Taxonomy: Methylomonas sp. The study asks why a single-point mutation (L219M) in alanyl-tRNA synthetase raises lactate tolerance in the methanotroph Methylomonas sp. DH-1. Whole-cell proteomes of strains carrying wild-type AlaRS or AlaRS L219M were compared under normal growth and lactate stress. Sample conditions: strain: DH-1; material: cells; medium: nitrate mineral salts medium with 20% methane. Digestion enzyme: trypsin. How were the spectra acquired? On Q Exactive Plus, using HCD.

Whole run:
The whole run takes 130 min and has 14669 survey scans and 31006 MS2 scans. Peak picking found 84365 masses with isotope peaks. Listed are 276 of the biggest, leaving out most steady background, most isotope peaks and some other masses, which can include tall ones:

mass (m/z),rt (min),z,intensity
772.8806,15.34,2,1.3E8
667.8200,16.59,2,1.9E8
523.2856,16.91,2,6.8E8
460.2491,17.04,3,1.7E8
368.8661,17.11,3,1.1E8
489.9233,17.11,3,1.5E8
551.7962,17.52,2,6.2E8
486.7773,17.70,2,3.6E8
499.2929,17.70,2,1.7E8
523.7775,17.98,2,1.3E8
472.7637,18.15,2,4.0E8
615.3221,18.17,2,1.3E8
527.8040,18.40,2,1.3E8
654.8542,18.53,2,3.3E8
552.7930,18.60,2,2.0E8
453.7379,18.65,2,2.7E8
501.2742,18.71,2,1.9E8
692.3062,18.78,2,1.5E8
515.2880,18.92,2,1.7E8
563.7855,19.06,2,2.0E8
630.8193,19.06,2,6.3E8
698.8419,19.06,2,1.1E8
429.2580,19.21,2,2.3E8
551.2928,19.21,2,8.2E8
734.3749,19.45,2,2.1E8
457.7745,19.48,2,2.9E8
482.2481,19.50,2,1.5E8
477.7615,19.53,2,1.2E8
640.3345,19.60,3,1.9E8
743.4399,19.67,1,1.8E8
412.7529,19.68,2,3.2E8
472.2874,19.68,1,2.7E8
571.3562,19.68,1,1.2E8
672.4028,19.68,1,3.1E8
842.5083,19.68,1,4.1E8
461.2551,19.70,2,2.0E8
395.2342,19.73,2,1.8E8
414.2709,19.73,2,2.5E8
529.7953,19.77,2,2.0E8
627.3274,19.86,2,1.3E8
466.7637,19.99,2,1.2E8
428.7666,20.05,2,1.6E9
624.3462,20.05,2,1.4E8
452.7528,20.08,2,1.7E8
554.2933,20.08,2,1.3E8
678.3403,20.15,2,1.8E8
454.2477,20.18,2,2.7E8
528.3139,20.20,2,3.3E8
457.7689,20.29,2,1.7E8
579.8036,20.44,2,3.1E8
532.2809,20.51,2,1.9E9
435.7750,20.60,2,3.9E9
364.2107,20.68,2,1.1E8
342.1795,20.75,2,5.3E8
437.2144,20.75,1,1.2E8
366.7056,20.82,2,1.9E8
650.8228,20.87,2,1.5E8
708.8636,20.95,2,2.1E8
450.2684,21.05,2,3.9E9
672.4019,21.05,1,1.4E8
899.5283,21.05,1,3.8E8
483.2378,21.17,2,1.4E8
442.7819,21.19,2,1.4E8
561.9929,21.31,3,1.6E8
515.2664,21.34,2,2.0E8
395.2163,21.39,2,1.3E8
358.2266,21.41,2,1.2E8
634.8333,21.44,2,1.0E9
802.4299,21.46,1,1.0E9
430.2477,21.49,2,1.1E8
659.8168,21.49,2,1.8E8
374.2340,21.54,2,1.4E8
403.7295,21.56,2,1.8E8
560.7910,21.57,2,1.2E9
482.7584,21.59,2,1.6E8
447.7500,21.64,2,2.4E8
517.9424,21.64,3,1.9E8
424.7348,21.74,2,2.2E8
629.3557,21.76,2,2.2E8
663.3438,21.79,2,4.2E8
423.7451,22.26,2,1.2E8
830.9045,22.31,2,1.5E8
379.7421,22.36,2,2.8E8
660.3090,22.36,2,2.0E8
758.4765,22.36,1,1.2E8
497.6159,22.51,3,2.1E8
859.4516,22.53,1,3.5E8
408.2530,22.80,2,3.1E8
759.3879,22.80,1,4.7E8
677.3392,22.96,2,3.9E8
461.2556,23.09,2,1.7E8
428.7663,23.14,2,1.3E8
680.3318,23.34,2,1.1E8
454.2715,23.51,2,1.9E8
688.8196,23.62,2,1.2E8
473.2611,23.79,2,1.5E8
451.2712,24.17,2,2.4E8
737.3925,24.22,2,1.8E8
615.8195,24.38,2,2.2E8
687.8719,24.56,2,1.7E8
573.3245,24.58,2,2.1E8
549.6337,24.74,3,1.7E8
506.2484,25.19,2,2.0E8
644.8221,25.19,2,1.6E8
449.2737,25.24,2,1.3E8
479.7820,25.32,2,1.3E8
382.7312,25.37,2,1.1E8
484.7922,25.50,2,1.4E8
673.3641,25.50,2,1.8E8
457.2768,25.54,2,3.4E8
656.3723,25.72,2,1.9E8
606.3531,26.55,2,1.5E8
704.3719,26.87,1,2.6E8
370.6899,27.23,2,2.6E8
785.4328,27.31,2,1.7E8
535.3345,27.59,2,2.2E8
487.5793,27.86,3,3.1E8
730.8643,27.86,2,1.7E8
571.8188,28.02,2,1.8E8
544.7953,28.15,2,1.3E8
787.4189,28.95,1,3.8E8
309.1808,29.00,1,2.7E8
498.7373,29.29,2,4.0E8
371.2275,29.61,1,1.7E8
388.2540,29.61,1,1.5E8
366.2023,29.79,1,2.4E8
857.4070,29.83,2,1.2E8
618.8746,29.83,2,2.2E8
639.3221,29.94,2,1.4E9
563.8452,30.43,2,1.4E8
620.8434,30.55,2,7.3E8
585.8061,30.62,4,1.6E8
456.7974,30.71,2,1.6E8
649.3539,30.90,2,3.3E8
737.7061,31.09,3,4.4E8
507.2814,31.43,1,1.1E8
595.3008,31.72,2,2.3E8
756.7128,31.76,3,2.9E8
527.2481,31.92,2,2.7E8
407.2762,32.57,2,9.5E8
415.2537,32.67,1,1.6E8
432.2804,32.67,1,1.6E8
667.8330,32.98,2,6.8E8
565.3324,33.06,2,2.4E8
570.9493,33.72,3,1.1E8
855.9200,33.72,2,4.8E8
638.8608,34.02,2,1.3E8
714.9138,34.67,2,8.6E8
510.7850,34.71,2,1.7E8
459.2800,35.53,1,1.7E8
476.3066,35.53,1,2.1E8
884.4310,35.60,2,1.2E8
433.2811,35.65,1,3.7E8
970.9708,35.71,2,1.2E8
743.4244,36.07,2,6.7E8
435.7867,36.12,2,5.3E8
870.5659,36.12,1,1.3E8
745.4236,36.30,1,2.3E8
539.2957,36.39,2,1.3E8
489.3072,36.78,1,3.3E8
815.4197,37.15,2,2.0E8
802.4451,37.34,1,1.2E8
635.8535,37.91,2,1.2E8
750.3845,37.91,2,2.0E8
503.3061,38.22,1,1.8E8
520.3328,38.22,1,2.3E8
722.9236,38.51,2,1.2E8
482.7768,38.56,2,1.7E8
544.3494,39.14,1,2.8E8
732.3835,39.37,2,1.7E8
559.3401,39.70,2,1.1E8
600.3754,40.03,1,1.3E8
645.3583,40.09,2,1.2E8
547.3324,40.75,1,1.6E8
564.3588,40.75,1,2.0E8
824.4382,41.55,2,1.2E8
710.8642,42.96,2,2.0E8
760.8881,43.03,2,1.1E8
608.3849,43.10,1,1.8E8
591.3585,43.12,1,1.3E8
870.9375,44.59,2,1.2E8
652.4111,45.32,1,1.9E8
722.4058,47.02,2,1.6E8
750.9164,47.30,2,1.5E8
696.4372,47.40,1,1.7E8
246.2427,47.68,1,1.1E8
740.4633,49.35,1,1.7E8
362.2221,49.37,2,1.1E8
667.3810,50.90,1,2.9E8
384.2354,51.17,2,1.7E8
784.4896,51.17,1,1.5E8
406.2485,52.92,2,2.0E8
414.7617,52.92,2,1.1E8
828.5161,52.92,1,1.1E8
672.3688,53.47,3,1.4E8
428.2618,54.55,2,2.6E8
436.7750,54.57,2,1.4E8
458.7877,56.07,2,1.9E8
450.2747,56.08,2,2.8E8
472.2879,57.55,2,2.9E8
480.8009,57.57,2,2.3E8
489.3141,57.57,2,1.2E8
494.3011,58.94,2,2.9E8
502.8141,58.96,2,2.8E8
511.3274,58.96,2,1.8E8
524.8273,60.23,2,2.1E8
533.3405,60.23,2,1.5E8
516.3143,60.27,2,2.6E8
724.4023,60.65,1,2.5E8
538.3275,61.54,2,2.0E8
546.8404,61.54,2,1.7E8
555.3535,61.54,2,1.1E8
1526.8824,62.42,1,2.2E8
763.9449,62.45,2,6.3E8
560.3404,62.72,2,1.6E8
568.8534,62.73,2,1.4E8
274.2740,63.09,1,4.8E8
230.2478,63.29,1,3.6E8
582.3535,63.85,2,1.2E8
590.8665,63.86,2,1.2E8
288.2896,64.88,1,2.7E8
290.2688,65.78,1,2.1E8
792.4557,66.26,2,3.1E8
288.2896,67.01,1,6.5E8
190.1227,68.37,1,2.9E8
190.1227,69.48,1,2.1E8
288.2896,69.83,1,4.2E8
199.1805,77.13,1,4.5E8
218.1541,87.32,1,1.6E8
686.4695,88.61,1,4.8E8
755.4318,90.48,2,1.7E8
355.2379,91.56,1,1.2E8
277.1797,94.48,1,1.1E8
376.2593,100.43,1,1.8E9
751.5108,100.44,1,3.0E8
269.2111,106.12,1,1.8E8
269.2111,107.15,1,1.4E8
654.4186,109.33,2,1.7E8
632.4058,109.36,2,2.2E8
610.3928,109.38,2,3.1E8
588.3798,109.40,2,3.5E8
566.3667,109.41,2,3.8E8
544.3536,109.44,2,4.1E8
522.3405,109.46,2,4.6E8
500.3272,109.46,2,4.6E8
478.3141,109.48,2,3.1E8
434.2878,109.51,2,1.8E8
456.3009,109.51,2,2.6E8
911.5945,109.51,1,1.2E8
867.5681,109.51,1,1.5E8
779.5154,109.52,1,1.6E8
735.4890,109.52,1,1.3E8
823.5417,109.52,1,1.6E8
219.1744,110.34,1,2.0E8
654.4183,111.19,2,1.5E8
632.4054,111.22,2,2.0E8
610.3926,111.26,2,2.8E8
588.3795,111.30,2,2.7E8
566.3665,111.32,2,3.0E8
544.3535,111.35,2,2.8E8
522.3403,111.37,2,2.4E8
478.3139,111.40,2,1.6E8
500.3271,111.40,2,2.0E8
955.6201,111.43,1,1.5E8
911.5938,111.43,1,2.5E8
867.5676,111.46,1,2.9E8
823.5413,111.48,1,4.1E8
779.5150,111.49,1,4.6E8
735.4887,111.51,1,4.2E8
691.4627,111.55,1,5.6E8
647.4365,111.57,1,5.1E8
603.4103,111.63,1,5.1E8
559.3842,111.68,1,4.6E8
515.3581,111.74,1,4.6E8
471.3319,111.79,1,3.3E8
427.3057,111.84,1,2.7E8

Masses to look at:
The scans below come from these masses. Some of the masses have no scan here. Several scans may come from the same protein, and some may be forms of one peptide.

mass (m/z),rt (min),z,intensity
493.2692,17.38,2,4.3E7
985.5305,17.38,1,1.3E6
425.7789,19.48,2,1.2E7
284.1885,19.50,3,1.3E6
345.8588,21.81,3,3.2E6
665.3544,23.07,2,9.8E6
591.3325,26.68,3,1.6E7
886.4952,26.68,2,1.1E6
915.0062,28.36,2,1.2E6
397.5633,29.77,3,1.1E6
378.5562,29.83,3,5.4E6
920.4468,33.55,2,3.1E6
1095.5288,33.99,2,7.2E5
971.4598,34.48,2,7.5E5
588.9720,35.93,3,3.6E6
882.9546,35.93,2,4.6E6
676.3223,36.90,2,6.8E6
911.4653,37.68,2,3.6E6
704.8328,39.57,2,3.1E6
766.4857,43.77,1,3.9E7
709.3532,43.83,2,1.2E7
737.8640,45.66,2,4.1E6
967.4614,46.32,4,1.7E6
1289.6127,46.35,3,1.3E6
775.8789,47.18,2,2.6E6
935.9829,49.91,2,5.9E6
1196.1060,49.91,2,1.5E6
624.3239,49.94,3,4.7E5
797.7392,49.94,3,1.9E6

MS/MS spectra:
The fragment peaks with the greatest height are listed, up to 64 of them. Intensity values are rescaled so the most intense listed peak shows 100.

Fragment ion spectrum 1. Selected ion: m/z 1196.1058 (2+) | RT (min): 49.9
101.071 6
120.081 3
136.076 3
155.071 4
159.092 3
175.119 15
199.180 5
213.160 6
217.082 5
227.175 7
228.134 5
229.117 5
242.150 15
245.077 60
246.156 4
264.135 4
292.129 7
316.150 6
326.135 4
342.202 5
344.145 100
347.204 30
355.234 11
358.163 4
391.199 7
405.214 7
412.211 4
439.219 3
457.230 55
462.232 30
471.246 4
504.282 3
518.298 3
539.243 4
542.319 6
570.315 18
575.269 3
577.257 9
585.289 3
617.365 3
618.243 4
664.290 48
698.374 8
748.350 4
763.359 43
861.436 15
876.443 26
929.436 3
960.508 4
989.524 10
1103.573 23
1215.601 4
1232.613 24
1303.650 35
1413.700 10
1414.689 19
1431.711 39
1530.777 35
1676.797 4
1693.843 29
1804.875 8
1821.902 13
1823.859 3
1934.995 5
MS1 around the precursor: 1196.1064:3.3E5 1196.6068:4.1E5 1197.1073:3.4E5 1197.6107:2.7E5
Possible sequences:
  DEVLLQYVQAENLIVSDDTAR 0.99
Ions assigned:
y1 175.119
y2 246.156
y3 347.204
y4 462.232
y5 577.257
y6 664.290
y7 763.359
y8 876.443
y9 989.524
y10 1103.573
y11 1232.613
y12 1303.650
y13 1431.711
y14 1530.777
y15 1693.843
y16 1821.902
y17 1934.995
b2 245.077
b3 344.145
b4 457.230
b5 570.315
b6 698.374
b7 861.436
b8 960.508
y13-H2O 1413.700
y13-NH3 1414.689
y16-NH3 1804.875
b3-H2O 326.135
b4-H2O 439.219
a2 217.082
a3 316.150
a5 542.319
internal-LL-CO 199.180
internal-VL 213.160
internal-LL 227.175
internal-VQ 228.134
internal-EV 229.117
internal-LQ 242.150
internal-QY-CO 264.135
internal-QY 292.129
internal-EVL 342.202
internal-LLQ 355.234
internal-QYV 391.199
internal-LQY 405.214
internal-LQYV 504.282
internal-LLQY 518.298
imm(Q) 101.071
imm(Y) 136.076

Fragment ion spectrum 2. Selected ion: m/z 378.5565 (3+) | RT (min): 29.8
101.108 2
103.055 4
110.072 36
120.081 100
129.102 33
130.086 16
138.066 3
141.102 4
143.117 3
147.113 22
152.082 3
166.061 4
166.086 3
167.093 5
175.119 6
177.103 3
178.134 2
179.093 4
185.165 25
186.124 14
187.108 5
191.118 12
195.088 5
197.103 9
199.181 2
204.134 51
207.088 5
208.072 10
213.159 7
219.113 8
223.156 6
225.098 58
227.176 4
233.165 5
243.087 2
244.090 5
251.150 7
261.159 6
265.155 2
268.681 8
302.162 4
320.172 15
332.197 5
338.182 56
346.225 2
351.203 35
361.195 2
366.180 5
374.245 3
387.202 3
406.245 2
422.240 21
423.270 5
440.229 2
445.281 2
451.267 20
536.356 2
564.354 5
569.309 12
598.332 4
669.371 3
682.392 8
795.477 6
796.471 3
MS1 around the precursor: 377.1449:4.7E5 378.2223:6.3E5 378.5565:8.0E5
Possible sequences:
  ISHILFAFGK as its M+1 isotope 0.99
Ions assigned:
y1 147.113
y2 204.134
y3 351.203
y4 422.240
y5 569.309
y6 682.392
y7 795.477
b3 338.182
b4 451.267
b5 564.354
y1-H2O 129.102
y1-NH3 130.086
y2-H2O 186.124
y2-NH3 187.108
b3-H2O 320.172
a4 423.270
a5 536.356
internal-FA-CO 191.118
internal-SH-CO 197.103
internal-IL-CO 199.181
internal-SH-H2O 207.088
internal-FA 219.113
internal-HI-CO 223.156
internal-SH 225.098
internal-IL 227.176
internal-LF-CO 233.165
internal-HI 251.150
internal-LF 261.159
internal-LFA 332.197
internal-FAF 366.180
internal-ILF 374.245
internal-ILFA 445.281
imm(K) 101.108
imm(H) 110.072
imm(F) 120.081

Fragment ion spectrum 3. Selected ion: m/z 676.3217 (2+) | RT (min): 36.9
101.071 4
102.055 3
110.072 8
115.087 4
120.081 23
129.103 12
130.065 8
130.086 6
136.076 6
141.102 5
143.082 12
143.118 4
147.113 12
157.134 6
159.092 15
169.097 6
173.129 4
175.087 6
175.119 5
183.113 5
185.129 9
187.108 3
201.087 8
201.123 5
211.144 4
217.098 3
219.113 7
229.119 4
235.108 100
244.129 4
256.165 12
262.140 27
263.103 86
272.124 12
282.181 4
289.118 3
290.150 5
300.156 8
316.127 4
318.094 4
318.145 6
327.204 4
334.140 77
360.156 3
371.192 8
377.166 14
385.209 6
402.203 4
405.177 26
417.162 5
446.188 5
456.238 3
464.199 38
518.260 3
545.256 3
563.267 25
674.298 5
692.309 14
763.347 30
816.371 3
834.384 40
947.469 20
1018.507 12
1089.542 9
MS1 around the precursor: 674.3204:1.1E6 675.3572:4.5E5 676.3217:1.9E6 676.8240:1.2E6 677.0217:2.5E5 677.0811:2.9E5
Possible sequences:
  DFAALAAEVSDDK 0.99
Ions assigned:
y1 147.113
y2 262.140
y3 377.166
y4 464.199
y5 563.267
y6 692.309
y7 763.347
y8 834.384
y9 947.469
y10 1018.507
y11 1089.542
b2 263.103
b3 334.140
b4 405.177
b5 518.260
y1-H2O 129.103
y1-NH3 130.086
y2-H2O 244.129
y4-H2O 446.188
y5-H2O 545.256
y6-H2O 674.298
y8-H2O 816.371
b3-H2O 316.127
a2 235.108
internal-AA-CO 115.087
internal-AA 143.082
internal-AL-CO 157.134
internal-VS-H2O 169.097
internal-AL 185.129
internal-VS 187.108
internal-AE 201.087
internal-EV-CO 201.123
internal-FA 219.113
internal-EV 229.119
internal-AAL 256.165
internal-AAE 272.124
internal-FAA 290.150
internal-AEV 300.156
internal-SDD 318.094
internal-AALA 327.204
internal-AAEV 371.192
internal-LAAE 385.209
internal-VSDD 417.162
imm(E) 102.055
imm(F) 120.081

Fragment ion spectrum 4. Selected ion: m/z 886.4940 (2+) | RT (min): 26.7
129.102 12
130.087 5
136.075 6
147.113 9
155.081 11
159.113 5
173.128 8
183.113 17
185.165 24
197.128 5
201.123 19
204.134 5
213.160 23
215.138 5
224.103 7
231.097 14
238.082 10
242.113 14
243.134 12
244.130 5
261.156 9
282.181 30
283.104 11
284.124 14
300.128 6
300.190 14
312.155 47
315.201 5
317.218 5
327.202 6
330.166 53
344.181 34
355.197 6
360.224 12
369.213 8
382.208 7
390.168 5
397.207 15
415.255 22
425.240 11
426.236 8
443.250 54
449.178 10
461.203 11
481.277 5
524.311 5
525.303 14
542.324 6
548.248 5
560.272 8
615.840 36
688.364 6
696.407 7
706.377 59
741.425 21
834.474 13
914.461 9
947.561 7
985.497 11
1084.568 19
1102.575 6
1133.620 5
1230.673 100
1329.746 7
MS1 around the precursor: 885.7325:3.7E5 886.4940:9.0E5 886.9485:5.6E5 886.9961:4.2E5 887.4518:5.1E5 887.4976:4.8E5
Possible sequences:
  VTELVPGEIKPYEAVK 0.99
Ions assigned:
y1 147.113
y3 317.218
y6 706.377
y7 834.474
y8 947.561
y10 1133.620
y11 1230.673
y11^2 615.840
y12 1329.746
b2 201.123
b3 330.166
b4 443.250
b5 542.324
y1-H2O 129.102
y1-NH3 130.087
y3-NH3 300.190
y6-H2O 688.364
b2-H2O 183.113
b3-H2O 312.155
b4-H2O 425.240
b5-H2O 524.311
a2 173.128
a4 415.255
internal-PG 155.081
internal-LV-CO 185.165
internal-VP 197.128
internal-LV 213.160
internal-EL-CO 215.138
internal-TE 231.097
internal-EL 243.134
internal-PGE 284.124
internal-TEL 344.181
internal-PYE 390.168
internal-PGEI 397.207
internal-PYEA 461.203
internal-PGEIK 525.303
internal-PYEAV 560.272
imm(Y) 136.075

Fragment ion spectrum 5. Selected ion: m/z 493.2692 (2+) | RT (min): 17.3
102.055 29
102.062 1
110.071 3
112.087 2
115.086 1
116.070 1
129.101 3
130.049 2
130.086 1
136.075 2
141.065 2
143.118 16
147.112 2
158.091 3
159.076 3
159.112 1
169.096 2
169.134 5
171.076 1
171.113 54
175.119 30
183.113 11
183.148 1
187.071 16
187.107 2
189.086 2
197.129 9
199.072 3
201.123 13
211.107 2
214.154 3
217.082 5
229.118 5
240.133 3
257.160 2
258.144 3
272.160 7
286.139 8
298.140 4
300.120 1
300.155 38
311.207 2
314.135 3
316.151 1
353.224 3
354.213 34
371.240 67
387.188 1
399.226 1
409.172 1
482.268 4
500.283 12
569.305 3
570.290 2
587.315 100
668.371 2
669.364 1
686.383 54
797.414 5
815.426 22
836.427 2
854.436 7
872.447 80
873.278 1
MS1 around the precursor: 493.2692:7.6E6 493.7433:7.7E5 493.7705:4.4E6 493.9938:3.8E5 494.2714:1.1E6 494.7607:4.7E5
Possible sequences:
  LGEVSEPVR 0.99
Ions assigned:
y1 175.119
y3 371.240
y4 500.283
y5 587.315
y6 686.383
y7 815.426
y8 872.447
b2 171.113
b3 300.155
b4 399.226
y1-NH3 158.091
y2-NH3 257.160
y3-NH3 354.213
y4-H2O 482.268
y5-H2O 569.305
y5-NH3 570.290
y6-H2O 668.371
y7-H2O 797.414
y8-H2O 854.436
a2 143.118
a3 272.160
internal-GE-CO 159.076
internal-VS-CO 159.112
internal-VS-H2O 169.096
internal-PV-CO 169.134
internal-GE 187.071
internal-VS 187.107
internal-SE-CO 189.086
internal-PV 197.129
internal-SE-H2O 199.072
internal-EV-CO 201.123
internal-EV-H2O 211.107
internal-SE 217.082
internal-EV 229.118
internal-GEV 286.139
internal-EVS-H2O 298.140
internal-SEP 314.135
internal-EVS 316.151
imm(E) 102.055
imm(R-NH3) 112.087

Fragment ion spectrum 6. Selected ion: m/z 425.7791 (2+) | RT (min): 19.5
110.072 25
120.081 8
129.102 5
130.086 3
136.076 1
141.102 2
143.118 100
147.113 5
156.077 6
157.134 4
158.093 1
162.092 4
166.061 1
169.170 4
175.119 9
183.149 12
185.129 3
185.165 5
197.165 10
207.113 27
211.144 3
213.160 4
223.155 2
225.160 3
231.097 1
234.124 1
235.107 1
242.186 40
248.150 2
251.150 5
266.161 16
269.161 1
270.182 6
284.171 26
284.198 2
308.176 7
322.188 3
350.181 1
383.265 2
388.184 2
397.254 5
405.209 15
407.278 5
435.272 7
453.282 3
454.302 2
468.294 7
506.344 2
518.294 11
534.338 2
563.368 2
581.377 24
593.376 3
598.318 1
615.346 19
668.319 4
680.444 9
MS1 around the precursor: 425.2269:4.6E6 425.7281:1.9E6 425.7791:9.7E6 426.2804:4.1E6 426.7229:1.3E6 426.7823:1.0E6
Possible sequences:
  [Carbamidomethyl]-LVLAIHK 0.85
  none of these 0.15
Ions assigned:
y1 147.113
y2 284.171
y3 397.254
y4 468.294
y5 581.377
y6 680.444
b2 270.182
b3 383.265
b4 454.302
y1-H2O 129.102
y1-NH3 130.086
y2-H2O 266.161
a1 143.118
a2 242.186
internal-LA-CO 157.134
internal-LA 185.129
internal-VL-CO 185.165
internal-VL 213.160
internal-IH-CO 223.155
internal-IH 251.150
internal-VLA 284.198
internal-AIH 322.188
internal-LAIH 435.272
imm(H) 110.072

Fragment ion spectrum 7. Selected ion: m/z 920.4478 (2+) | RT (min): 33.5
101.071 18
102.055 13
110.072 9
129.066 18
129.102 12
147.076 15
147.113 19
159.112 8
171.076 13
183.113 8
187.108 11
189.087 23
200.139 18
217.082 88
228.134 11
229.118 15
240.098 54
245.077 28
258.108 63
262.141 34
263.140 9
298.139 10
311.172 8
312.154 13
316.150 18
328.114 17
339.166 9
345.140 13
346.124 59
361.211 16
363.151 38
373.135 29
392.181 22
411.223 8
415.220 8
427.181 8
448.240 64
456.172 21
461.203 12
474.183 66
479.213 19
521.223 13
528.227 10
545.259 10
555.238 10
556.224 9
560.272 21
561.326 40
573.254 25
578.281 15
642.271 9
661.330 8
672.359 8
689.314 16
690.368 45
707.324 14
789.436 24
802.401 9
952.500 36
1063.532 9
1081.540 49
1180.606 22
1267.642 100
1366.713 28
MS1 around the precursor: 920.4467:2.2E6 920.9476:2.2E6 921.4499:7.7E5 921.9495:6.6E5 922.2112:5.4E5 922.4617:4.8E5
Possible sequences:
  TDEQVSVEYVELSVDK 0.99
Ions assigned:
y1 147.113
y2 262.141
y3 361.211
y4 448.240
y5 561.326
y6 690.368
y7 789.436
y8 952.500
y9 1081.540
y10 1180.606
y11 1267.642
y12 1366.713
b2 217.082
b3 346.124
b4 474.183
b5 573.254
y1-H2O 129.102
y6-H2O 672.359
y9-H2O 1063.532
b3-H2O 328.114
b4-H2O 456.172
b5-H2O 555.238
b5-NH3 556.224
b6-H2O 642.271
a2 189.087
a5 545.259
internal-VS-CO 159.112
internal-VS 187.108
internal-QV-CO 200.139
internal-QV 228.134
internal-VE 229.118
internal-EQ-H2O 240.098
internal-DE 245.077
internal-EQ 258.108
internal-YV 263.140
internal-SVE-H2O 298.139
internal-SVE 316.150
internal-DEQ 373.135
internal-VEY 392.181
internal-VSVE 415.220
internal-SVEY 479.213
internal-EYVE 521.223
imm(Q) 101.071
imm(E) 102.055

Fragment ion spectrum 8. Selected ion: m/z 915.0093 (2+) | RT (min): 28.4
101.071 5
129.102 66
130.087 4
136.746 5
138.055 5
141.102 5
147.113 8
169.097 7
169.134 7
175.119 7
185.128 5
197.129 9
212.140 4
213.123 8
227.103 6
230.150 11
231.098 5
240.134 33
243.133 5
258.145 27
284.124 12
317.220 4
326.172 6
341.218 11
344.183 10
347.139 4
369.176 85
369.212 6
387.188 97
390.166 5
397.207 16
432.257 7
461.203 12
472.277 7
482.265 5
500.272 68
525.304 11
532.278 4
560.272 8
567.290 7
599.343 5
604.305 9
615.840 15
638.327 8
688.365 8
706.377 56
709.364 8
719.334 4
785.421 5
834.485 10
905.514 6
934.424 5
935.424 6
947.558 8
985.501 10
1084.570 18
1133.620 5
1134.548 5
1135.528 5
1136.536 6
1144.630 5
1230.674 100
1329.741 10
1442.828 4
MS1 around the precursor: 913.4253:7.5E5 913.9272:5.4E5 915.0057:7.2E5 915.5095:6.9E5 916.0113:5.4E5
Against scan 4, the neutral mass is about 57.03 Da heavier. Shared peaks include scan 4's y1, y3, y6, y8, y10, y11, y11^2 and y12. Moved by the same mass: scan 4's b3 to 387.188, b4 to 500.272, b5 to 599.343.
Possible sequences:
  [Carbamidomethyl]-VTELVPGEIKPYEAVK 0.70
  none of these 0.30
Ions assigned:
y1 147.113
y3 317.220
y6 706.377
y8 947.558
y10 1133.620
y11 1230.674
y11^2 615.840
y12 1329.741
y13 1442.828
b2 258.145
b3 387.188
b4 500.272
b5 599.343
y1-NH3 130.087
y6-H2O 688.365
b2-H2O 240.134
b3-H2O 369.176
b4-H2O 482.265
a1 129.102
a2 230.150
a4 472.277
internal-VP-CO 169.134
internal-VP 197.129
internal-TE 231.098
internal-EL 243.133
internal-PGE 284.124
internal-TEL-H2O 326.172
internal-TEL 344.183
internal-PYE 390.166
internal-PGEI 397.207
internal-PYEA 461.203
internal-PGEIK 525.304
internal-PYEAV 560.272

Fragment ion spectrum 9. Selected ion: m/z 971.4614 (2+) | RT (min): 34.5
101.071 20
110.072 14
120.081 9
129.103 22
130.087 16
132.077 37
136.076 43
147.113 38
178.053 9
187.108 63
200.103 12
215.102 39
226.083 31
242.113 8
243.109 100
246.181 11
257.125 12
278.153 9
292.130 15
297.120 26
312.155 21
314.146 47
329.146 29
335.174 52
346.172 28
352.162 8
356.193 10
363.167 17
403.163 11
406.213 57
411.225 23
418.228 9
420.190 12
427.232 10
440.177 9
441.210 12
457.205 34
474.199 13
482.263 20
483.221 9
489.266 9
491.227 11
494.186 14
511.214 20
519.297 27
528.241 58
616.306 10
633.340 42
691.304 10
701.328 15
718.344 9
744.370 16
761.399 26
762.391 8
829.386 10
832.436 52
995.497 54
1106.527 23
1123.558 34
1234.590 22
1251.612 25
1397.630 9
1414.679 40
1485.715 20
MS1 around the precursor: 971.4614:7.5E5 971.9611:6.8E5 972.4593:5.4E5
Possible sequences:
  DVNQAYQQYAQNLAGMK 0.99
Ions assigned:
y1 147.113
y2 278.153
y3 335.174
y4 406.213
y5 519.297
y6 633.340
y7 761.399
y8 832.436
y9 995.497
y10 1123.558
y11 1251.612
y12 1414.679
y13 1485.715
b2 215.102
b3 329.146
b4 457.205
b5 528.241
b6 691.304
y1-H2O 129.103
y1-NH3 130.087
y6-NH3 616.306
y7-NH3 744.370
y10-NH3 1106.527
y11-NH3 1234.590
b4-NH3 440.177
b5-NH3 511.214
a2 187.108
internal-QA 200.103
internal-NQ 243.109
internal-QQ 257.125
internal-YQ 292.130
internal-NQA 314.146
internal-QNL 356.193
internal-QAY 363.167
internal-YQQ 420.190
internal-AQNL 427.232
internal-QAYQ 491.227
imm(Q) 101.071
imm(Y) 136.076

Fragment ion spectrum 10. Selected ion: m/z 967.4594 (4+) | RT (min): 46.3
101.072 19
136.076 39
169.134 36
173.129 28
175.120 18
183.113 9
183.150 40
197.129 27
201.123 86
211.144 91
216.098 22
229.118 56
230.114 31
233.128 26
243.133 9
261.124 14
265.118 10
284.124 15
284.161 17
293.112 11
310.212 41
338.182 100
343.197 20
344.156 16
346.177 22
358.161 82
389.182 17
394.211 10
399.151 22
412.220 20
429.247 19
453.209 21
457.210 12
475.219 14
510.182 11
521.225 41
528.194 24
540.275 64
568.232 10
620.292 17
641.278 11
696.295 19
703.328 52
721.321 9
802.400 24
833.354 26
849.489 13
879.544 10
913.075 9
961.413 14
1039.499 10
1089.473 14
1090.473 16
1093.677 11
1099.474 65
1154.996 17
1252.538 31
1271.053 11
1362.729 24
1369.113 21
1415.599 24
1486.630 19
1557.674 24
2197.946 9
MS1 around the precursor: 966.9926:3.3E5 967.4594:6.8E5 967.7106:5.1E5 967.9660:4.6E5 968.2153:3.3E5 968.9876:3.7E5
Possible sequences:
  DIEYVTVPLVPVSQQPGEDEIAAYYQQHQDDYR as its M+1 isotope 0.99
Ions assigned:
y1 175.120
y2 338.182
y3 453.209
y4 568.232
y5 696.295
y6 833.354
y7 961.413
y8 1089.473
y9 1252.538
y10 1415.599
y11 1486.630
y12 1557.674
y18 2197.946
y18^2 1099.474
y21^2 1271.053
y23^2 1369.113
y23^3 913.075
b2 229.118
b3 358.161
b4 521.225
b5 620.292
y18-H2O^2 1090.473
y19-NH3^2 1154.996
b6-H2O 703.328
b7-H2O 802.400
a2 201.123
internal-VP-CO 169.134
internal-PL-CO 183.150
internal-VP 197.129
internal-PL 211.144
internal-SQ 216.098
internal-IE 243.133
internal-EY-CO 265.118
internal-PGE 284.124
internal-PVS 284.161
internal-EY 293.112
internal-VPL 310.212
internal-SQQ 344.156
internal-PGED 399.151
internal-PVSQ 412.220
internal-PGEDE 528.194
internal-PVSQQ 540.275
internal-PGEDEI 641.278
imm(Q) 101.072
imm(Y) 136.076

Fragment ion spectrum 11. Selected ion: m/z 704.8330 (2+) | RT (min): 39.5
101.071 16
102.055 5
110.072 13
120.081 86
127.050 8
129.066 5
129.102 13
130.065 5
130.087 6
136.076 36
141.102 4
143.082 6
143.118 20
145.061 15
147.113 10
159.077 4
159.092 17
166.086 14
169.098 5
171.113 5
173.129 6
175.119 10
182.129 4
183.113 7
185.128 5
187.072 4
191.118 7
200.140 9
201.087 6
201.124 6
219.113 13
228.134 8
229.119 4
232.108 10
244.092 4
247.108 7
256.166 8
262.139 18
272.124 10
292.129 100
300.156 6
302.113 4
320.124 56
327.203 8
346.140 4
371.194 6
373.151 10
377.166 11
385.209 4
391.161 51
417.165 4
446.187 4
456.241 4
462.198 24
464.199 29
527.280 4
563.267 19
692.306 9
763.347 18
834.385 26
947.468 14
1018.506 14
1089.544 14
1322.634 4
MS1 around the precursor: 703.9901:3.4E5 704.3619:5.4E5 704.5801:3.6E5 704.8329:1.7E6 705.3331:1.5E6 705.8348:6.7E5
Compared with scan 3, this peptide measures about 57.02 Da heavier. The peaks in common include scan 3's y4, y5, y6, y7, y8, y9, y10 and y11. Shifted by that mass: that scan's b2 to 320.124, b3 to 391.161, b4 to 462.198.
Possible sequences:
  [Carbamidomethyl]-DFAALAAEVSDDK 0.60
  D[Carbamidomethyl]FAALAAEVSDDK 0.10
  none of these 0.30
Too few site-determining ions to place the modification firmly.
Ions assigned (best match):
y1 147.113
y2 262.139
y3 377.166
y4 464.199
y5 563.267
y6 692.306
y7 763.347
y8 834.385
y9 947.468
y10 1018.506
y11 1089.544
b2 320.124
b3 391.161
b4 462.198
y1-H2O 129.102
y1-NH3 130.087
y4-H2O 446.187
b2-H2O 302.113
b3-H2O 373.151
a1 145.061
a2 292.129
internal-AA 143.082
internal-AL 185.128
internal-FA-CO 191.118
internal-AE 201.087
internal-EV-CO 201.124
internal-FA 219.113
internal-EV 229.119
internal-AAL 256.166
internal-AAE 272.124
internal-AEV 300.156
internal-AALA 327.203
internal-AAEV 371.194
internal-LAAE 385.209
imm(E) 102.055
imm(F) 120.081

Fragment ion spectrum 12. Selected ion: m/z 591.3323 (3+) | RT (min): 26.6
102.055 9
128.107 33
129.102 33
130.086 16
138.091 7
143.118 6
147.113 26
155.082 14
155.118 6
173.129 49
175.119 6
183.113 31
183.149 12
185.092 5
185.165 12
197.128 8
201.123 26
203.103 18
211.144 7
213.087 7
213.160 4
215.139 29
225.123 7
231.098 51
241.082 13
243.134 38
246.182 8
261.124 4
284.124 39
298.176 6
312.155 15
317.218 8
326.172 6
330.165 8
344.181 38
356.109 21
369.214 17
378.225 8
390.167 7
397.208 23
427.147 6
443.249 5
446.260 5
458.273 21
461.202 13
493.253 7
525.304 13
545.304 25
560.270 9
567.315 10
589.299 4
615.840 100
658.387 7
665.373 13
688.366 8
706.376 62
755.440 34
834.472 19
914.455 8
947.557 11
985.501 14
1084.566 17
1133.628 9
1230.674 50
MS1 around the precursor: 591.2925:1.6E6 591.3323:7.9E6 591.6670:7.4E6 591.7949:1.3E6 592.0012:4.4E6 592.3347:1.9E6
Same neutral mass as scan 4, at another charge and at about the same time. Shared peaks include that scan's y1, y3, y6, y7, y8, y10, y11 and y11^2.
Possible sequences:
  VTELVPGEIKPYEAVK 0.99
Ions assigned:
y1 147.113
y2 246.182
y3 317.218
y4 446.260
y6 706.376
y7 834.472
y8 947.557
y10 1133.628
y10^2 567.315
y11 1230.674
y11^2 615.840
y12^2 665.373
b2 201.123
b3 330.165
b4 443.249
y1-H2O 129.102
y1-NH3 130.086
y6-H2O 688.366
b2-H2O 183.113
b3-H2O 312.155
a2 173.129
internal-PG 155.082
internal-LV-CO 185.165
internal-VP 197.128
internal-TE-CO 203.103
internal-TE-H2O 213.087
internal-LV 213.160
internal-EL-CO 215.139
internal-EL-H2O 225.123
internal-TE 231.098
internal-EL 243.134
internal-PY 261.124
internal-PGE 284.124
internal-TEL-H2O 326.172
internal-TEL 344.181
internal-PYE 390.167
internal-PGEI 397.208
internal-PYEA 461.202
internal-PGEIK 525.304
internal-PYEAV 560.270
imm(E) 102.055

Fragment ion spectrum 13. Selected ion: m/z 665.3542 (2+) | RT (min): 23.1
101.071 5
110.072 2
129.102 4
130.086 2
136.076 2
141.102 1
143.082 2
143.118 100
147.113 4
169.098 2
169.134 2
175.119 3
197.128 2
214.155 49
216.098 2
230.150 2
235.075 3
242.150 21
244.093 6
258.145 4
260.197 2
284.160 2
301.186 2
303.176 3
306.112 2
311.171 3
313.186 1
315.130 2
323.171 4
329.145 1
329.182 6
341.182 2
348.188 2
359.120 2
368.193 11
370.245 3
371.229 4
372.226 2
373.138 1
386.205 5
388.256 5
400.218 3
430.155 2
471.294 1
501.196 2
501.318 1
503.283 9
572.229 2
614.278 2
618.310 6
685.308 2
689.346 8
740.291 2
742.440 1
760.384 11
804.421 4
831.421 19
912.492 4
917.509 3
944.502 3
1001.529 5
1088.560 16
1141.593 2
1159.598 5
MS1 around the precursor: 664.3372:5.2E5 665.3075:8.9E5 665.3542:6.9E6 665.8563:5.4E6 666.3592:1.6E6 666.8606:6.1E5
Possible sequences:
  [Carbamidomethyl]-LASGIAAADDQLK 0.85
  none of these 0.15
Ions assigned:
y1 147.113
y2 260.197
y3 388.256
y4 503.283
y5 618.310
y6 689.346
y7 760.384
y8 831.421
y9 944.502
y10 1001.529
y11 1088.560
y12 1159.598
b2 242.150
b3 329.182
b4 386.205
y1-H2O 129.102
y1-NH3 130.086
y3-H2O 370.245
y3-NH3 371.229
y12-H2O 1141.593
b3-H2O 311.171
b4-H2O 368.193
a1 143.118
a2 214.155
a3 301.186
internal-AA 143.082
internal-ASG 216.098
internal-DQ 244.093
internal-SGI 258.145
internal-GIAA 313.186
internal-AAAD 329.145
internal-DDQ 359.120
internal-AADD 373.138
internal-ADDQ 430.155
imm(Q) 101.071

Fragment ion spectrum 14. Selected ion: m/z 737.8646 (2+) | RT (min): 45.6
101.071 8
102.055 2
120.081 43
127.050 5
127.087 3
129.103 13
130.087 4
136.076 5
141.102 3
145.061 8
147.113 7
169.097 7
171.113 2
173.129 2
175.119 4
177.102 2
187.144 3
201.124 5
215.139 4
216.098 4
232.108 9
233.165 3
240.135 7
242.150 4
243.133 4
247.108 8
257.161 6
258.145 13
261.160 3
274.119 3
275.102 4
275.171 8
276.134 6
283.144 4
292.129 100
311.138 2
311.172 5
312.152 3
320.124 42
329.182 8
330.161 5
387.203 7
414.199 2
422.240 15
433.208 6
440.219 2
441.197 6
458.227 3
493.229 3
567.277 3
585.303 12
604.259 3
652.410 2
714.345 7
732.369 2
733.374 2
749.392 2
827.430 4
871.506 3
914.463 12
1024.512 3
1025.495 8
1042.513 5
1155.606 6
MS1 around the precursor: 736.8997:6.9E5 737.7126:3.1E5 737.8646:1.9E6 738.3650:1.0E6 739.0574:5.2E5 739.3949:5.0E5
Possible sequences:
  [Carbamidomethyl]-DFIQSLEYFQK 0.70
  none of these 0.30
Ions assigned:
y1 147.113
y2 275.171
y3 422.240
y4 585.303
y5 714.345
y6 827.430
y7 914.463
y8 1042.513
y9 1155.606
b2 320.124
b3 433.208
y1-H2O 129.103
y1-NH3 130.087
y2-H2O 257.161
y2-NH3 258.145
y8-H2O 1024.512
y8-NH3 1025.495
a1 145.061
a2 292.129
internal-SL-CO 173.129
internal-SL 201.124
internal-LE-CO 215.139
internal-QS 216.098
internal-FI-CO 233.165
internal-IQ 242.150
internal-LE 243.133
internal-FI 261.160
internal-FQ 276.134
internal-YF-CO 283.144
internal-YF 311.138
internal-IQS-H2O 311.172
internal-IQS 329.182
internal-QSLE 458.227
internal-SLEY 493.229
imm(Q) 101.071
imm(E) 102.055
imm(F) 120.081
imm(Y) 136.076

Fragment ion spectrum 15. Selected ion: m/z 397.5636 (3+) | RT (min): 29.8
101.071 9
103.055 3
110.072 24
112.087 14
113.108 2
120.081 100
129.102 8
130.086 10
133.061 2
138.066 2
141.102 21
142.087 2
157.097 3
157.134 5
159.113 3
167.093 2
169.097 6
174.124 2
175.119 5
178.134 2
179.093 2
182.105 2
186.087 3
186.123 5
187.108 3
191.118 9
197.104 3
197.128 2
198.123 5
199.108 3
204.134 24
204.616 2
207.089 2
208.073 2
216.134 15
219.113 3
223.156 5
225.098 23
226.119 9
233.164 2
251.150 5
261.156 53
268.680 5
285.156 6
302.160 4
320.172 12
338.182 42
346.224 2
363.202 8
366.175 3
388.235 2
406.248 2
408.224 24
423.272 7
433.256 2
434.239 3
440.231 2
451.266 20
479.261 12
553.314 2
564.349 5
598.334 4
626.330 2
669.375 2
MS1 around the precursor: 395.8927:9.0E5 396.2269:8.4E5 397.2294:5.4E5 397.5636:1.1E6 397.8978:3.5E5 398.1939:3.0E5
Possible sequences:
  ISHILFAFNK as its M+1 isotope 0.99
Ions assigned:
y2 261.156
y3 408.224
y3^2 204.616
y4 479.261
y5 626.330
b3 338.182
b4 451.266
b5 564.349
y1-H2O 129.102
y1-NH3 130.086
b3-H2O 320.172
b4-H2O 433.256
a4 423.272
internal-FA-CO 191.118
internal-SH-CO 197.104
internal-SH-H2O 207.089
internal-FA 219.113
internal-HI-CO 223.156
internal-SH 225.098
internal-HI 251.150
imm(H) 110.072
imm(F) 120.081

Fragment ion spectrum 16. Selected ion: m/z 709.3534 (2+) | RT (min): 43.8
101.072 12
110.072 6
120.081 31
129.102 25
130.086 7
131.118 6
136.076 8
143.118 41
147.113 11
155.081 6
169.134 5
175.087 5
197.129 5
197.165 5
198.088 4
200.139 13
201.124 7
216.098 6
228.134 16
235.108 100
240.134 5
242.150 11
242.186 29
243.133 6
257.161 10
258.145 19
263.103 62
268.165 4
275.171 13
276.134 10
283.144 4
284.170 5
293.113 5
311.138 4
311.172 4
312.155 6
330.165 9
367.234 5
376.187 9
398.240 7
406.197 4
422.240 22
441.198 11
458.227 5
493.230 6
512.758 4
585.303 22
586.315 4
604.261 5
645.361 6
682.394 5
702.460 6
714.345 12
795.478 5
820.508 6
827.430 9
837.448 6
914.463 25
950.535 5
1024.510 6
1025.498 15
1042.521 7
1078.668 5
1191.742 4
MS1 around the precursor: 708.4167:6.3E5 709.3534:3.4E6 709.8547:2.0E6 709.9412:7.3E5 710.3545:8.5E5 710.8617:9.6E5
Possible sequences:
  DFIQSLEYFQK 0.99
Ions assigned:
y1 147.113
y2 275.171
y3 422.240
y4 585.303
y5 714.345
y6 827.430
y7 914.463
y8 1042.521
b2 263.103
b3 376.187
y1-H2O 129.102
y1-NH3 130.086
y2-H2O 257.161
y2-NH3 258.145
y8-H2O 1024.510
y8-NH3 1025.498
y8-H2O^2 512.758
a2 235.108
internal-QS-H2O 198.088
internal-SL 201.124
internal-QS 216.098
internal-IQ 242.150
internal-LE 243.133
internal-FQ 276.134
internal-YF-CO 283.144
internal-EY 293.113
internal-YF 311.138
internal-SLE-H2O 312.155
internal-SLE 330.165
internal-LEY 406.197
internal-QSLE 458.227
internal-SLEY 493.230
imm(Q) 101.072
imm(F) 120.081
imm(Y) 136.076

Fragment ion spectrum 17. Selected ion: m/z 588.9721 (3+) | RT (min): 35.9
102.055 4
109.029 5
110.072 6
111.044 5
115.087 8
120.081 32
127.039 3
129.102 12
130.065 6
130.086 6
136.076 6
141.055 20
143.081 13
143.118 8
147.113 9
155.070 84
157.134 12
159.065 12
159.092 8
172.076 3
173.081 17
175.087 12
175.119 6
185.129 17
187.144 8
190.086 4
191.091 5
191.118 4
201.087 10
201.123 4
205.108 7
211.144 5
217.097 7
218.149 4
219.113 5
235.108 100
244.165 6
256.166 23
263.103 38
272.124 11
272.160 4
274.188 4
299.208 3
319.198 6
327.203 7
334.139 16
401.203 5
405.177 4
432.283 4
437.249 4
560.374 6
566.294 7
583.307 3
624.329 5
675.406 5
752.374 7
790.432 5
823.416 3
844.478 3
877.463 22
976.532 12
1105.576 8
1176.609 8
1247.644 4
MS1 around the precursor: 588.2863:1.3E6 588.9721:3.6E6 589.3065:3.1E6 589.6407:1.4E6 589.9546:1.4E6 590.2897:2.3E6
Relative to scan 3, this peptide measures about 413.27 Da heavier. The peaks in common include scan 3's b2, b3, b4 and y1. Moved by the same mass: scan 3's y2 to 675.406 (y6 here), y3 to 790.432 (y7 here), y4 to 877.463 (y8 here), y5 to 976.532 (y9 here), y6 to 1105.576 (y10 here).
Possible sequences:
  DFAALAAEVSDDKLTAK 0.99
Ions assigned:
y1 147.113
y2 218.149
y3 319.198
y4 432.283
y5 560.374
y6 675.406
y7 790.432
y8 877.463
y9 976.532
y10 1105.576
y11 1176.609
y12 1247.644
y12^2 624.329
b2 263.103
b3 334.139
b4 405.177
y1-H2O 129.102
y1-NH3 130.086
y2-NH3 201.123
a2 235.108
internal-AA-CO 115.087
internal-AA 143.081
internal-AL-CO 157.134
internal-AL 185.129
internal-FA-CO 191.118
internal-AE 201.087
internal-FA 219.113
internal-AAL 256.166
internal-AAE 272.124
internal-AALA 327.203
imm(E) 102.055
imm(F) 120.081

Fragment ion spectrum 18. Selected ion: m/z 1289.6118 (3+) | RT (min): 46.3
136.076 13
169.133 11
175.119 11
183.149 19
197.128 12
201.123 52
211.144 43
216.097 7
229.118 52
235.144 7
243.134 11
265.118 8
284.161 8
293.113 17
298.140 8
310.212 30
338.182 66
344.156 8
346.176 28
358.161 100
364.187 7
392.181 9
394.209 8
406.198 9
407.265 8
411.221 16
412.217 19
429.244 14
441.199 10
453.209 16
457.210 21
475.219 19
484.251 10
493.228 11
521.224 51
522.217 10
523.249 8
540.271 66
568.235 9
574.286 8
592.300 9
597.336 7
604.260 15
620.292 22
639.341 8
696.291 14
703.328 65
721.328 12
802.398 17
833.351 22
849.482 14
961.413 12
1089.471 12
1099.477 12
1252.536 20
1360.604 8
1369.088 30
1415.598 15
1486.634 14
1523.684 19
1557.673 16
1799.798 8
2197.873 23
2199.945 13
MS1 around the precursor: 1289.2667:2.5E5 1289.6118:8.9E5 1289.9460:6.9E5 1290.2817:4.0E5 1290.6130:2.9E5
Possible sequences:
  DIEYVTVPLVPVSQQPGEDEIAAYYQQHQDDYR as its M+1 isotope 0.99
Ions assigned:
y1 175.119
y2 338.182
y3 453.209
y4 568.235
y5 696.291
y6 833.351
y7 961.413
y8 1089.471
y9 1252.536
y10 1415.598
y11 1486.634
y12 1557.673
y14 1799.798
y18^2 1099.477
b2 229.118
b3 358.161
b4 521.224
b5 620.292
y23-NH3^2 1360.604
b6-H2O 703.328
b7-H2O 802.398
a2 201.123
a4 493.228
a5 592.300
internal-VP-CO 169.133
internal-PL-CO 183.149
internal-VP 197.128
internal-PL 211.144
internal-SQ 216.097
internal-IE 243.134
internal-EY-CO 265.118
internal-PVS 284.161
internal-EY 293.113
internal-VPL 310.212
internal-SQQ 344.156
internal-YVT-H2O 346.176
internal-YVT 364.187
internal-EYV 392.181
internal-IEY 406.198
internal-PLVP 407.265
internal-PVSQ 412.217
imm(Y) 136.076

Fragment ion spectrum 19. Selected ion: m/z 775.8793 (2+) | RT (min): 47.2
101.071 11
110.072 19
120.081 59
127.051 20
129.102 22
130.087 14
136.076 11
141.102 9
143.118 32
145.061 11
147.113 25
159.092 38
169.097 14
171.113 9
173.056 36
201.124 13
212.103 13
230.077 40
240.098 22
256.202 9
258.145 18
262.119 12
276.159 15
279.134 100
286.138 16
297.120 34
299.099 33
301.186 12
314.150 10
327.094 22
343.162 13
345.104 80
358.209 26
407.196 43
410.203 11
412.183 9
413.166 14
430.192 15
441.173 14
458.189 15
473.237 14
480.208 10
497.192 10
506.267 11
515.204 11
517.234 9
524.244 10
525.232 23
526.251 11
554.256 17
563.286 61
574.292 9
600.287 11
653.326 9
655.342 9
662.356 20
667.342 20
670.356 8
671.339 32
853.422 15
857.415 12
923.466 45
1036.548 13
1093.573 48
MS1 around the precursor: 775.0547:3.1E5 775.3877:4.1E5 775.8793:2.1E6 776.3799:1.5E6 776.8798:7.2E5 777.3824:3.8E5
Possible sequences:
  N[Deamidated]GGDLGLFNVGVMEK 0.98
Ions assigned:
y1 147.113
y2 276.159
y3 407.196
y4 506.267
y5 563.286
y6 662.356
y8 923.466
y9 1036.548
y10 1093.573
b2 173.056
b3 230.077
b4 345.104
b5 458.189
y1-H2O 129.102
y1-NH3 130.087
y2-H2O 258.145
b4-H2O 327.094
a2 145.061
a5 430.192
internal-LG-CO 143.118
internal-LG 171.113
internal-FN 262.119
internal-GDL 286.138
internal-GGDL 343.162
imm(F) 120.081

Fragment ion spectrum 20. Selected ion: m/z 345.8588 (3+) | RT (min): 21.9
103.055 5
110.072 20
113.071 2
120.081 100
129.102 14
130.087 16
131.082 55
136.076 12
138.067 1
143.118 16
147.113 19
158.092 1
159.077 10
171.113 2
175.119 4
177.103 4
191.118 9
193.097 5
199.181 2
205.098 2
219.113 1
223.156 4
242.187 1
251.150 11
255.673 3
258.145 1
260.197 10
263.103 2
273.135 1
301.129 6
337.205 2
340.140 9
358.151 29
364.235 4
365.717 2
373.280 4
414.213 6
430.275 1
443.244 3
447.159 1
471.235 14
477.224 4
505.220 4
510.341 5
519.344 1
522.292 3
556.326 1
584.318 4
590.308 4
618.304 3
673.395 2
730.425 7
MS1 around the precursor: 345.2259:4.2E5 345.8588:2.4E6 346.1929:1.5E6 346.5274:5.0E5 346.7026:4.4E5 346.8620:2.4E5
Possible sequences:
  SAFGYHLIK 0.99
Ions assigned:
y1 147.113
y2 260.197
y3 373.280
y4 510.341
y4^2 255.673
y5^2 337.205
y6 730.425
y6^2 365.717
b2 159.077
y1-H2O 129.102
y1-NH3 130.087
y2-H2O 242.187
a2 131.082
internal-FG-CO 177.103
internal-AF-CO 191.118
internal-FG 205.098
internal-AF 219.113
internal-HL-CO 223.156
internal-HL 251.150
internal-YH-CO 273.135
internal-YH 301.129
internal-GYH 358.151
internal-HLI 364.235
internal-YHL 414.213
internal-GYHL 471.235
internal-FGYH 505.220
imm(H) 110.072
imm(F) 120.081
imm(Y) 136.076

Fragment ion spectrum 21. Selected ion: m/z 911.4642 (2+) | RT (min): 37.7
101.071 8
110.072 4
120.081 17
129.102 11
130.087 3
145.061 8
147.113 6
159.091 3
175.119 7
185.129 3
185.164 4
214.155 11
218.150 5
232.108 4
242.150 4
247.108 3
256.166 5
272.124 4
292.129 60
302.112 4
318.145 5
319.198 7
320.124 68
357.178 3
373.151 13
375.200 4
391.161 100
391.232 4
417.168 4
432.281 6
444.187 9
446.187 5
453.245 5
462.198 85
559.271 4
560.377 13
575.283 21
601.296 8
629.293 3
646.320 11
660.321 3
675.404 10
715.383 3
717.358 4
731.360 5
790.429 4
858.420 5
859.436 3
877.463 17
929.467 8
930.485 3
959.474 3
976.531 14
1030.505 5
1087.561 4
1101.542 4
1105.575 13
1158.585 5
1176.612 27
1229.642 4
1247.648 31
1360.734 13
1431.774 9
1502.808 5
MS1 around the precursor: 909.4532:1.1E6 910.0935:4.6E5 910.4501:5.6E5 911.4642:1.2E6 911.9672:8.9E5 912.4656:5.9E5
Compared with scan 17, the neutral mass is about 57.02 Da heavier. The peaks in common include scan 17's y5, y6, y7, y8, y9, y10, y11 and y12. Moved by the same mass: scan 17's b2 to 320.124, b3 to 391.161, b4 to 462.198.
Possible sequences:
  [Carbamidomethyl]-DFAALAAEVSDDKLTAK 0.70
  none of these 0.30
Ions assigned:
y1 147.113
y2 218.150
y3 319.198
y4 432.281
y5 560.377
y6 675.404
y7 790.429
y8 877.463
y9 976.531
y10 1105.575
y11 1176.612
y12 1247.648
y13 1360.734
y14 1431.774
y15 1502.808
b2 320.124
b3 391.161
b4 462.198
b5 575.283
b6 646.320
b7 717.358
y1-H2O 129.102
y1-NH3 130.087
y10-H2O 1087.561
y12-H2O 1229.642
b2-H2O 302.112
b3-H2O 373.151
b4-H2O 444.187
a1 145.061
a2 292.129
internal-AL 185.129
internal-AAL 256.166
internal-AAE 272.124
internal-SDDK 446.187
imm(F) 120.081

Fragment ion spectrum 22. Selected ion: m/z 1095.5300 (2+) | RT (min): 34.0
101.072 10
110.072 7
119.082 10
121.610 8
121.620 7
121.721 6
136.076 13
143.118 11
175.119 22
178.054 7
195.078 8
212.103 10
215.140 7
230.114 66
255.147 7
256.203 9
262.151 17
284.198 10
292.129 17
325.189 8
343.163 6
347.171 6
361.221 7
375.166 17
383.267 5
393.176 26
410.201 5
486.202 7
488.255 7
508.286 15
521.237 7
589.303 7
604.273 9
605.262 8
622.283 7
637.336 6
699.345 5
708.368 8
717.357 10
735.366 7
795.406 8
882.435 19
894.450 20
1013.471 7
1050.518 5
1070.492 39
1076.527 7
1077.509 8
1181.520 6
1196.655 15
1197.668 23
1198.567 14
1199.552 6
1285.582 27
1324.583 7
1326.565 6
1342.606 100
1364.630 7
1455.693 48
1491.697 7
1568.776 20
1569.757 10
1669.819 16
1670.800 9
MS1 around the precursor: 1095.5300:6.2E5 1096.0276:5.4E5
Possible sequences:
  TQYQTLLGSQGMSSAEFVSR 0.99
Ions assigned:
y1 175.119
y2 262.151
y3 361.221
y4 508.286
y5 637.336
y6 708.368
y7 795.406
y8 882.435
y9 1013.471
y10 1070.492
y11 1198.567
y12 1285.582
y13 1342.606
y14 1455.693
y15 1568.776
y16 1669.819
b2 230.114
b3 393.176
b4 521.237
b5 622.283
b6 735.366
y11-NH3 1181.520
y13-H2O 1324.583
b2-H2O 212.103
b3-H2O 375.166
b5-H2O 604.273
b5-NH3 605.262
b6-H2O 717.357
internal-TL 215.140
internal-LLG 284.198
internal-QY 292.129
imm(Q) 101.072
imm(Y) 136.076

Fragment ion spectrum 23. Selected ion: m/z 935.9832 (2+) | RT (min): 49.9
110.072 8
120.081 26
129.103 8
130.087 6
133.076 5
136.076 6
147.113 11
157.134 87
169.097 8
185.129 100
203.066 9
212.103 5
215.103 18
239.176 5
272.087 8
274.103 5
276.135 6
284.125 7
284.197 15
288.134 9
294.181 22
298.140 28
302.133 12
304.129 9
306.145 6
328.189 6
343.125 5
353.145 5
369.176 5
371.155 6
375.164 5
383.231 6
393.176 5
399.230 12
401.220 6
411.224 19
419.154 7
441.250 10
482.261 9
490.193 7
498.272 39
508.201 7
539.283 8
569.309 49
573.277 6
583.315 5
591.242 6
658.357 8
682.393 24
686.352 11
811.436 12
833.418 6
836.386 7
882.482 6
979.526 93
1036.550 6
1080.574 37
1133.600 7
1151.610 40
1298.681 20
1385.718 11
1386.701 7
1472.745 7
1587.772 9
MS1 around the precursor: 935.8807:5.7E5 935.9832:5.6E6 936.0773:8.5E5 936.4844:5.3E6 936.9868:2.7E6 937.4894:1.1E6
Possible sequences:
  AIVDSSFATPAEIAGFFK 0.99
Ions assigned:
y1 147.113
y2 294.181
y3 441.250
y4 498.272
y5 569.309
y6 682.393
y7 811.436
y9 979.526
y10 1080.574
y11 1151.610
y12 1298.681
y13 1385.718
y14 1472.745
y15 1587.772
b2 185.129
b3 284.197
y1-H2O 129.103
y1-NH3 130.087
y11-H2O 1133.600
a2 157.134
internal-PA 169.097
internal-DS 203.066
internal-VD 215.103
internal-AGF 276.135
internal-VDS-H2O 284.125
internal-SFA-H2O 288.134
internal-PAE 298.140
internal-VDS 302.133
internal-SFA 306.145
internal-IVD 328.189
internal-SSFA 393.176
internal-PAEI 411.224
internal-PAEIA 482.261
internal-PAEIAG 539.283
imm(F) 120.081

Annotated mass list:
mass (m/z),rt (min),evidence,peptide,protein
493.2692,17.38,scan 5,LGEVSEPVR,Periplasmic chaperone PpiD (A0A177MZW2)
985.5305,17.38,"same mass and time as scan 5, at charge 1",LGEVSEPVR,Periplasmic chaperone PpiD (A0A177MZW2)
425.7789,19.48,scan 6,[Carbamidomethyl]-LVLAIHK,a variant or close relative of Periplasmic chaperone PpiD (A0A177MZW2)
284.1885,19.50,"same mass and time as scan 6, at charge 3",[Carbamidomethyl]-LVLAIHK,a variant or close relative of Periplasmic chaperone PpiD (A0A177MZW2)
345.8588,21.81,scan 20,SAFGYHLIK,Periplasmic chaperone PpiD (A0A177MZW2)
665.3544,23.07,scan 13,[Carbamidomethyl]-LASGIAAADDQLK,Periplasmic chaperone PpiD (A0A177MZW2)
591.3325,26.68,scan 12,VTELVPGEIKPYEAVK,Periplasmic chaperone PpiD (A0A177MZW2)
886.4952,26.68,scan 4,VTELVPGEIKPYEAVK,Periplasmic chaperone PpiD (A0A177MZW2)
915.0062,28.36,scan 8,[Carbamidomethyl]-VTELVPGEIKPYEAVK (uncertain),"Periplasmic chaperone PpiD (A0A177MZW2), if the peptide is right"
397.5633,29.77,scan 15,ISHILFAFNK as its M+1 isotope,a variant or close relative of Periplasmic chaperone PpiD (A0A177MZW2)
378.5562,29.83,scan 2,ISHILFAFGK as its M+1 isotope,Periplasmic chaperone PpiD (A0A177MZW2)
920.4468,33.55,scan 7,TDEQVSVEYVELSVDK,Periplasmic chaperone PpiD (A0A177MZW2)
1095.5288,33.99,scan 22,TQYQTLLGSQGMSSAEFVSR,a variant or close relative of Periplasmic chaperone PpiD (A0A177MZW2)
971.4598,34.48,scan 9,DVNQAYQQYAQNLAGMK,Periplasmic chaperone PpiD (A0A177MZW2)
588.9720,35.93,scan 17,DFAALAAEVSDDKLTAK,Periplasmic chaperone PpiD (A0A177MZW2)
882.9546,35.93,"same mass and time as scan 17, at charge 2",DFAALAAEVSDDKLTAK,Periplasmic chaperone PpiD (A0A177MZW2)
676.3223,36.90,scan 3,DFAALAAEVSDDK,Periplasmic chaperone PpiD (A0A177MZW2)
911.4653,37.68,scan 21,[Carbamidomethyl]-DFAALAAEVSDDKLTAK (uncertain),"Periplasmic chaperone PpiD (A0A177MZW2), if the peptide is right"
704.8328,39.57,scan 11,[Carbamidomethyl]-DFAALAAEVSDDK (uncertain),"Periplasmic chaperone PpiD (A0A177MZW2), if the peptide is right"
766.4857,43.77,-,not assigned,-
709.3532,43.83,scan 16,DFIQSLEYFQK,Periplasmic chaperone PpiD (A0A177MZW2)
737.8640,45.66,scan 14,[Carbamidomethyl]-DFIQSLEYFQK (uncertain),"Periplasmic chaperone PpiD (A0A177MZW2), if the peptide is right"
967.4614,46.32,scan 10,DIEYVTVPLVPVSQQPGEDEIAAYYQQHQDDYR as its M+1 isotope,Periplasmic chaperone PpiD (A0A177MZW2)
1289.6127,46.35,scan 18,DIEYVTVPLVPVSQQPGEDEIAAYYQQHQDDYR as its M+1 isotope,Periplasmic chaperone PpiD (A0A177MZW2)
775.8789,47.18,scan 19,N[Deamidated]GGDLGLFNVGVMEK,Periplasmic chaperone PpiD (A0A177MZW2)
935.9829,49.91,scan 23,AIVDSSFATPAEIAGFFK,Periplasmic chaperone PpiD (A0A177MZW2)
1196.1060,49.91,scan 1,DEVLLQYVQAENLIVSDDTAR,Periplasmic chaperone PpiD (A0A177MZW2)
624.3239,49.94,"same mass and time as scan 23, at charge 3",AIVDSSFATPAEIAGFFK,Periplasmic chaperone PpiD (A0A177MZW2)
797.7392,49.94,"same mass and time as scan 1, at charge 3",DEVLLQYVQAENLIVSDDTAR,Periplasmic chaperone PpiD (A0A177MZW2)

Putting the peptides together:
- Scans 1, 2, 3, 4, 5, 6, 7, 9, 10, 12, 13, 15, 16, 17, 18, 19, 20, 22 and 23: 17 peptides of Periplasmic chaperone PpiD (A1507_03905, A0A177MZW2, Methylomonas koyamae) or of its close relatives. Scans 8, 11, 14 and 21 may belong here too.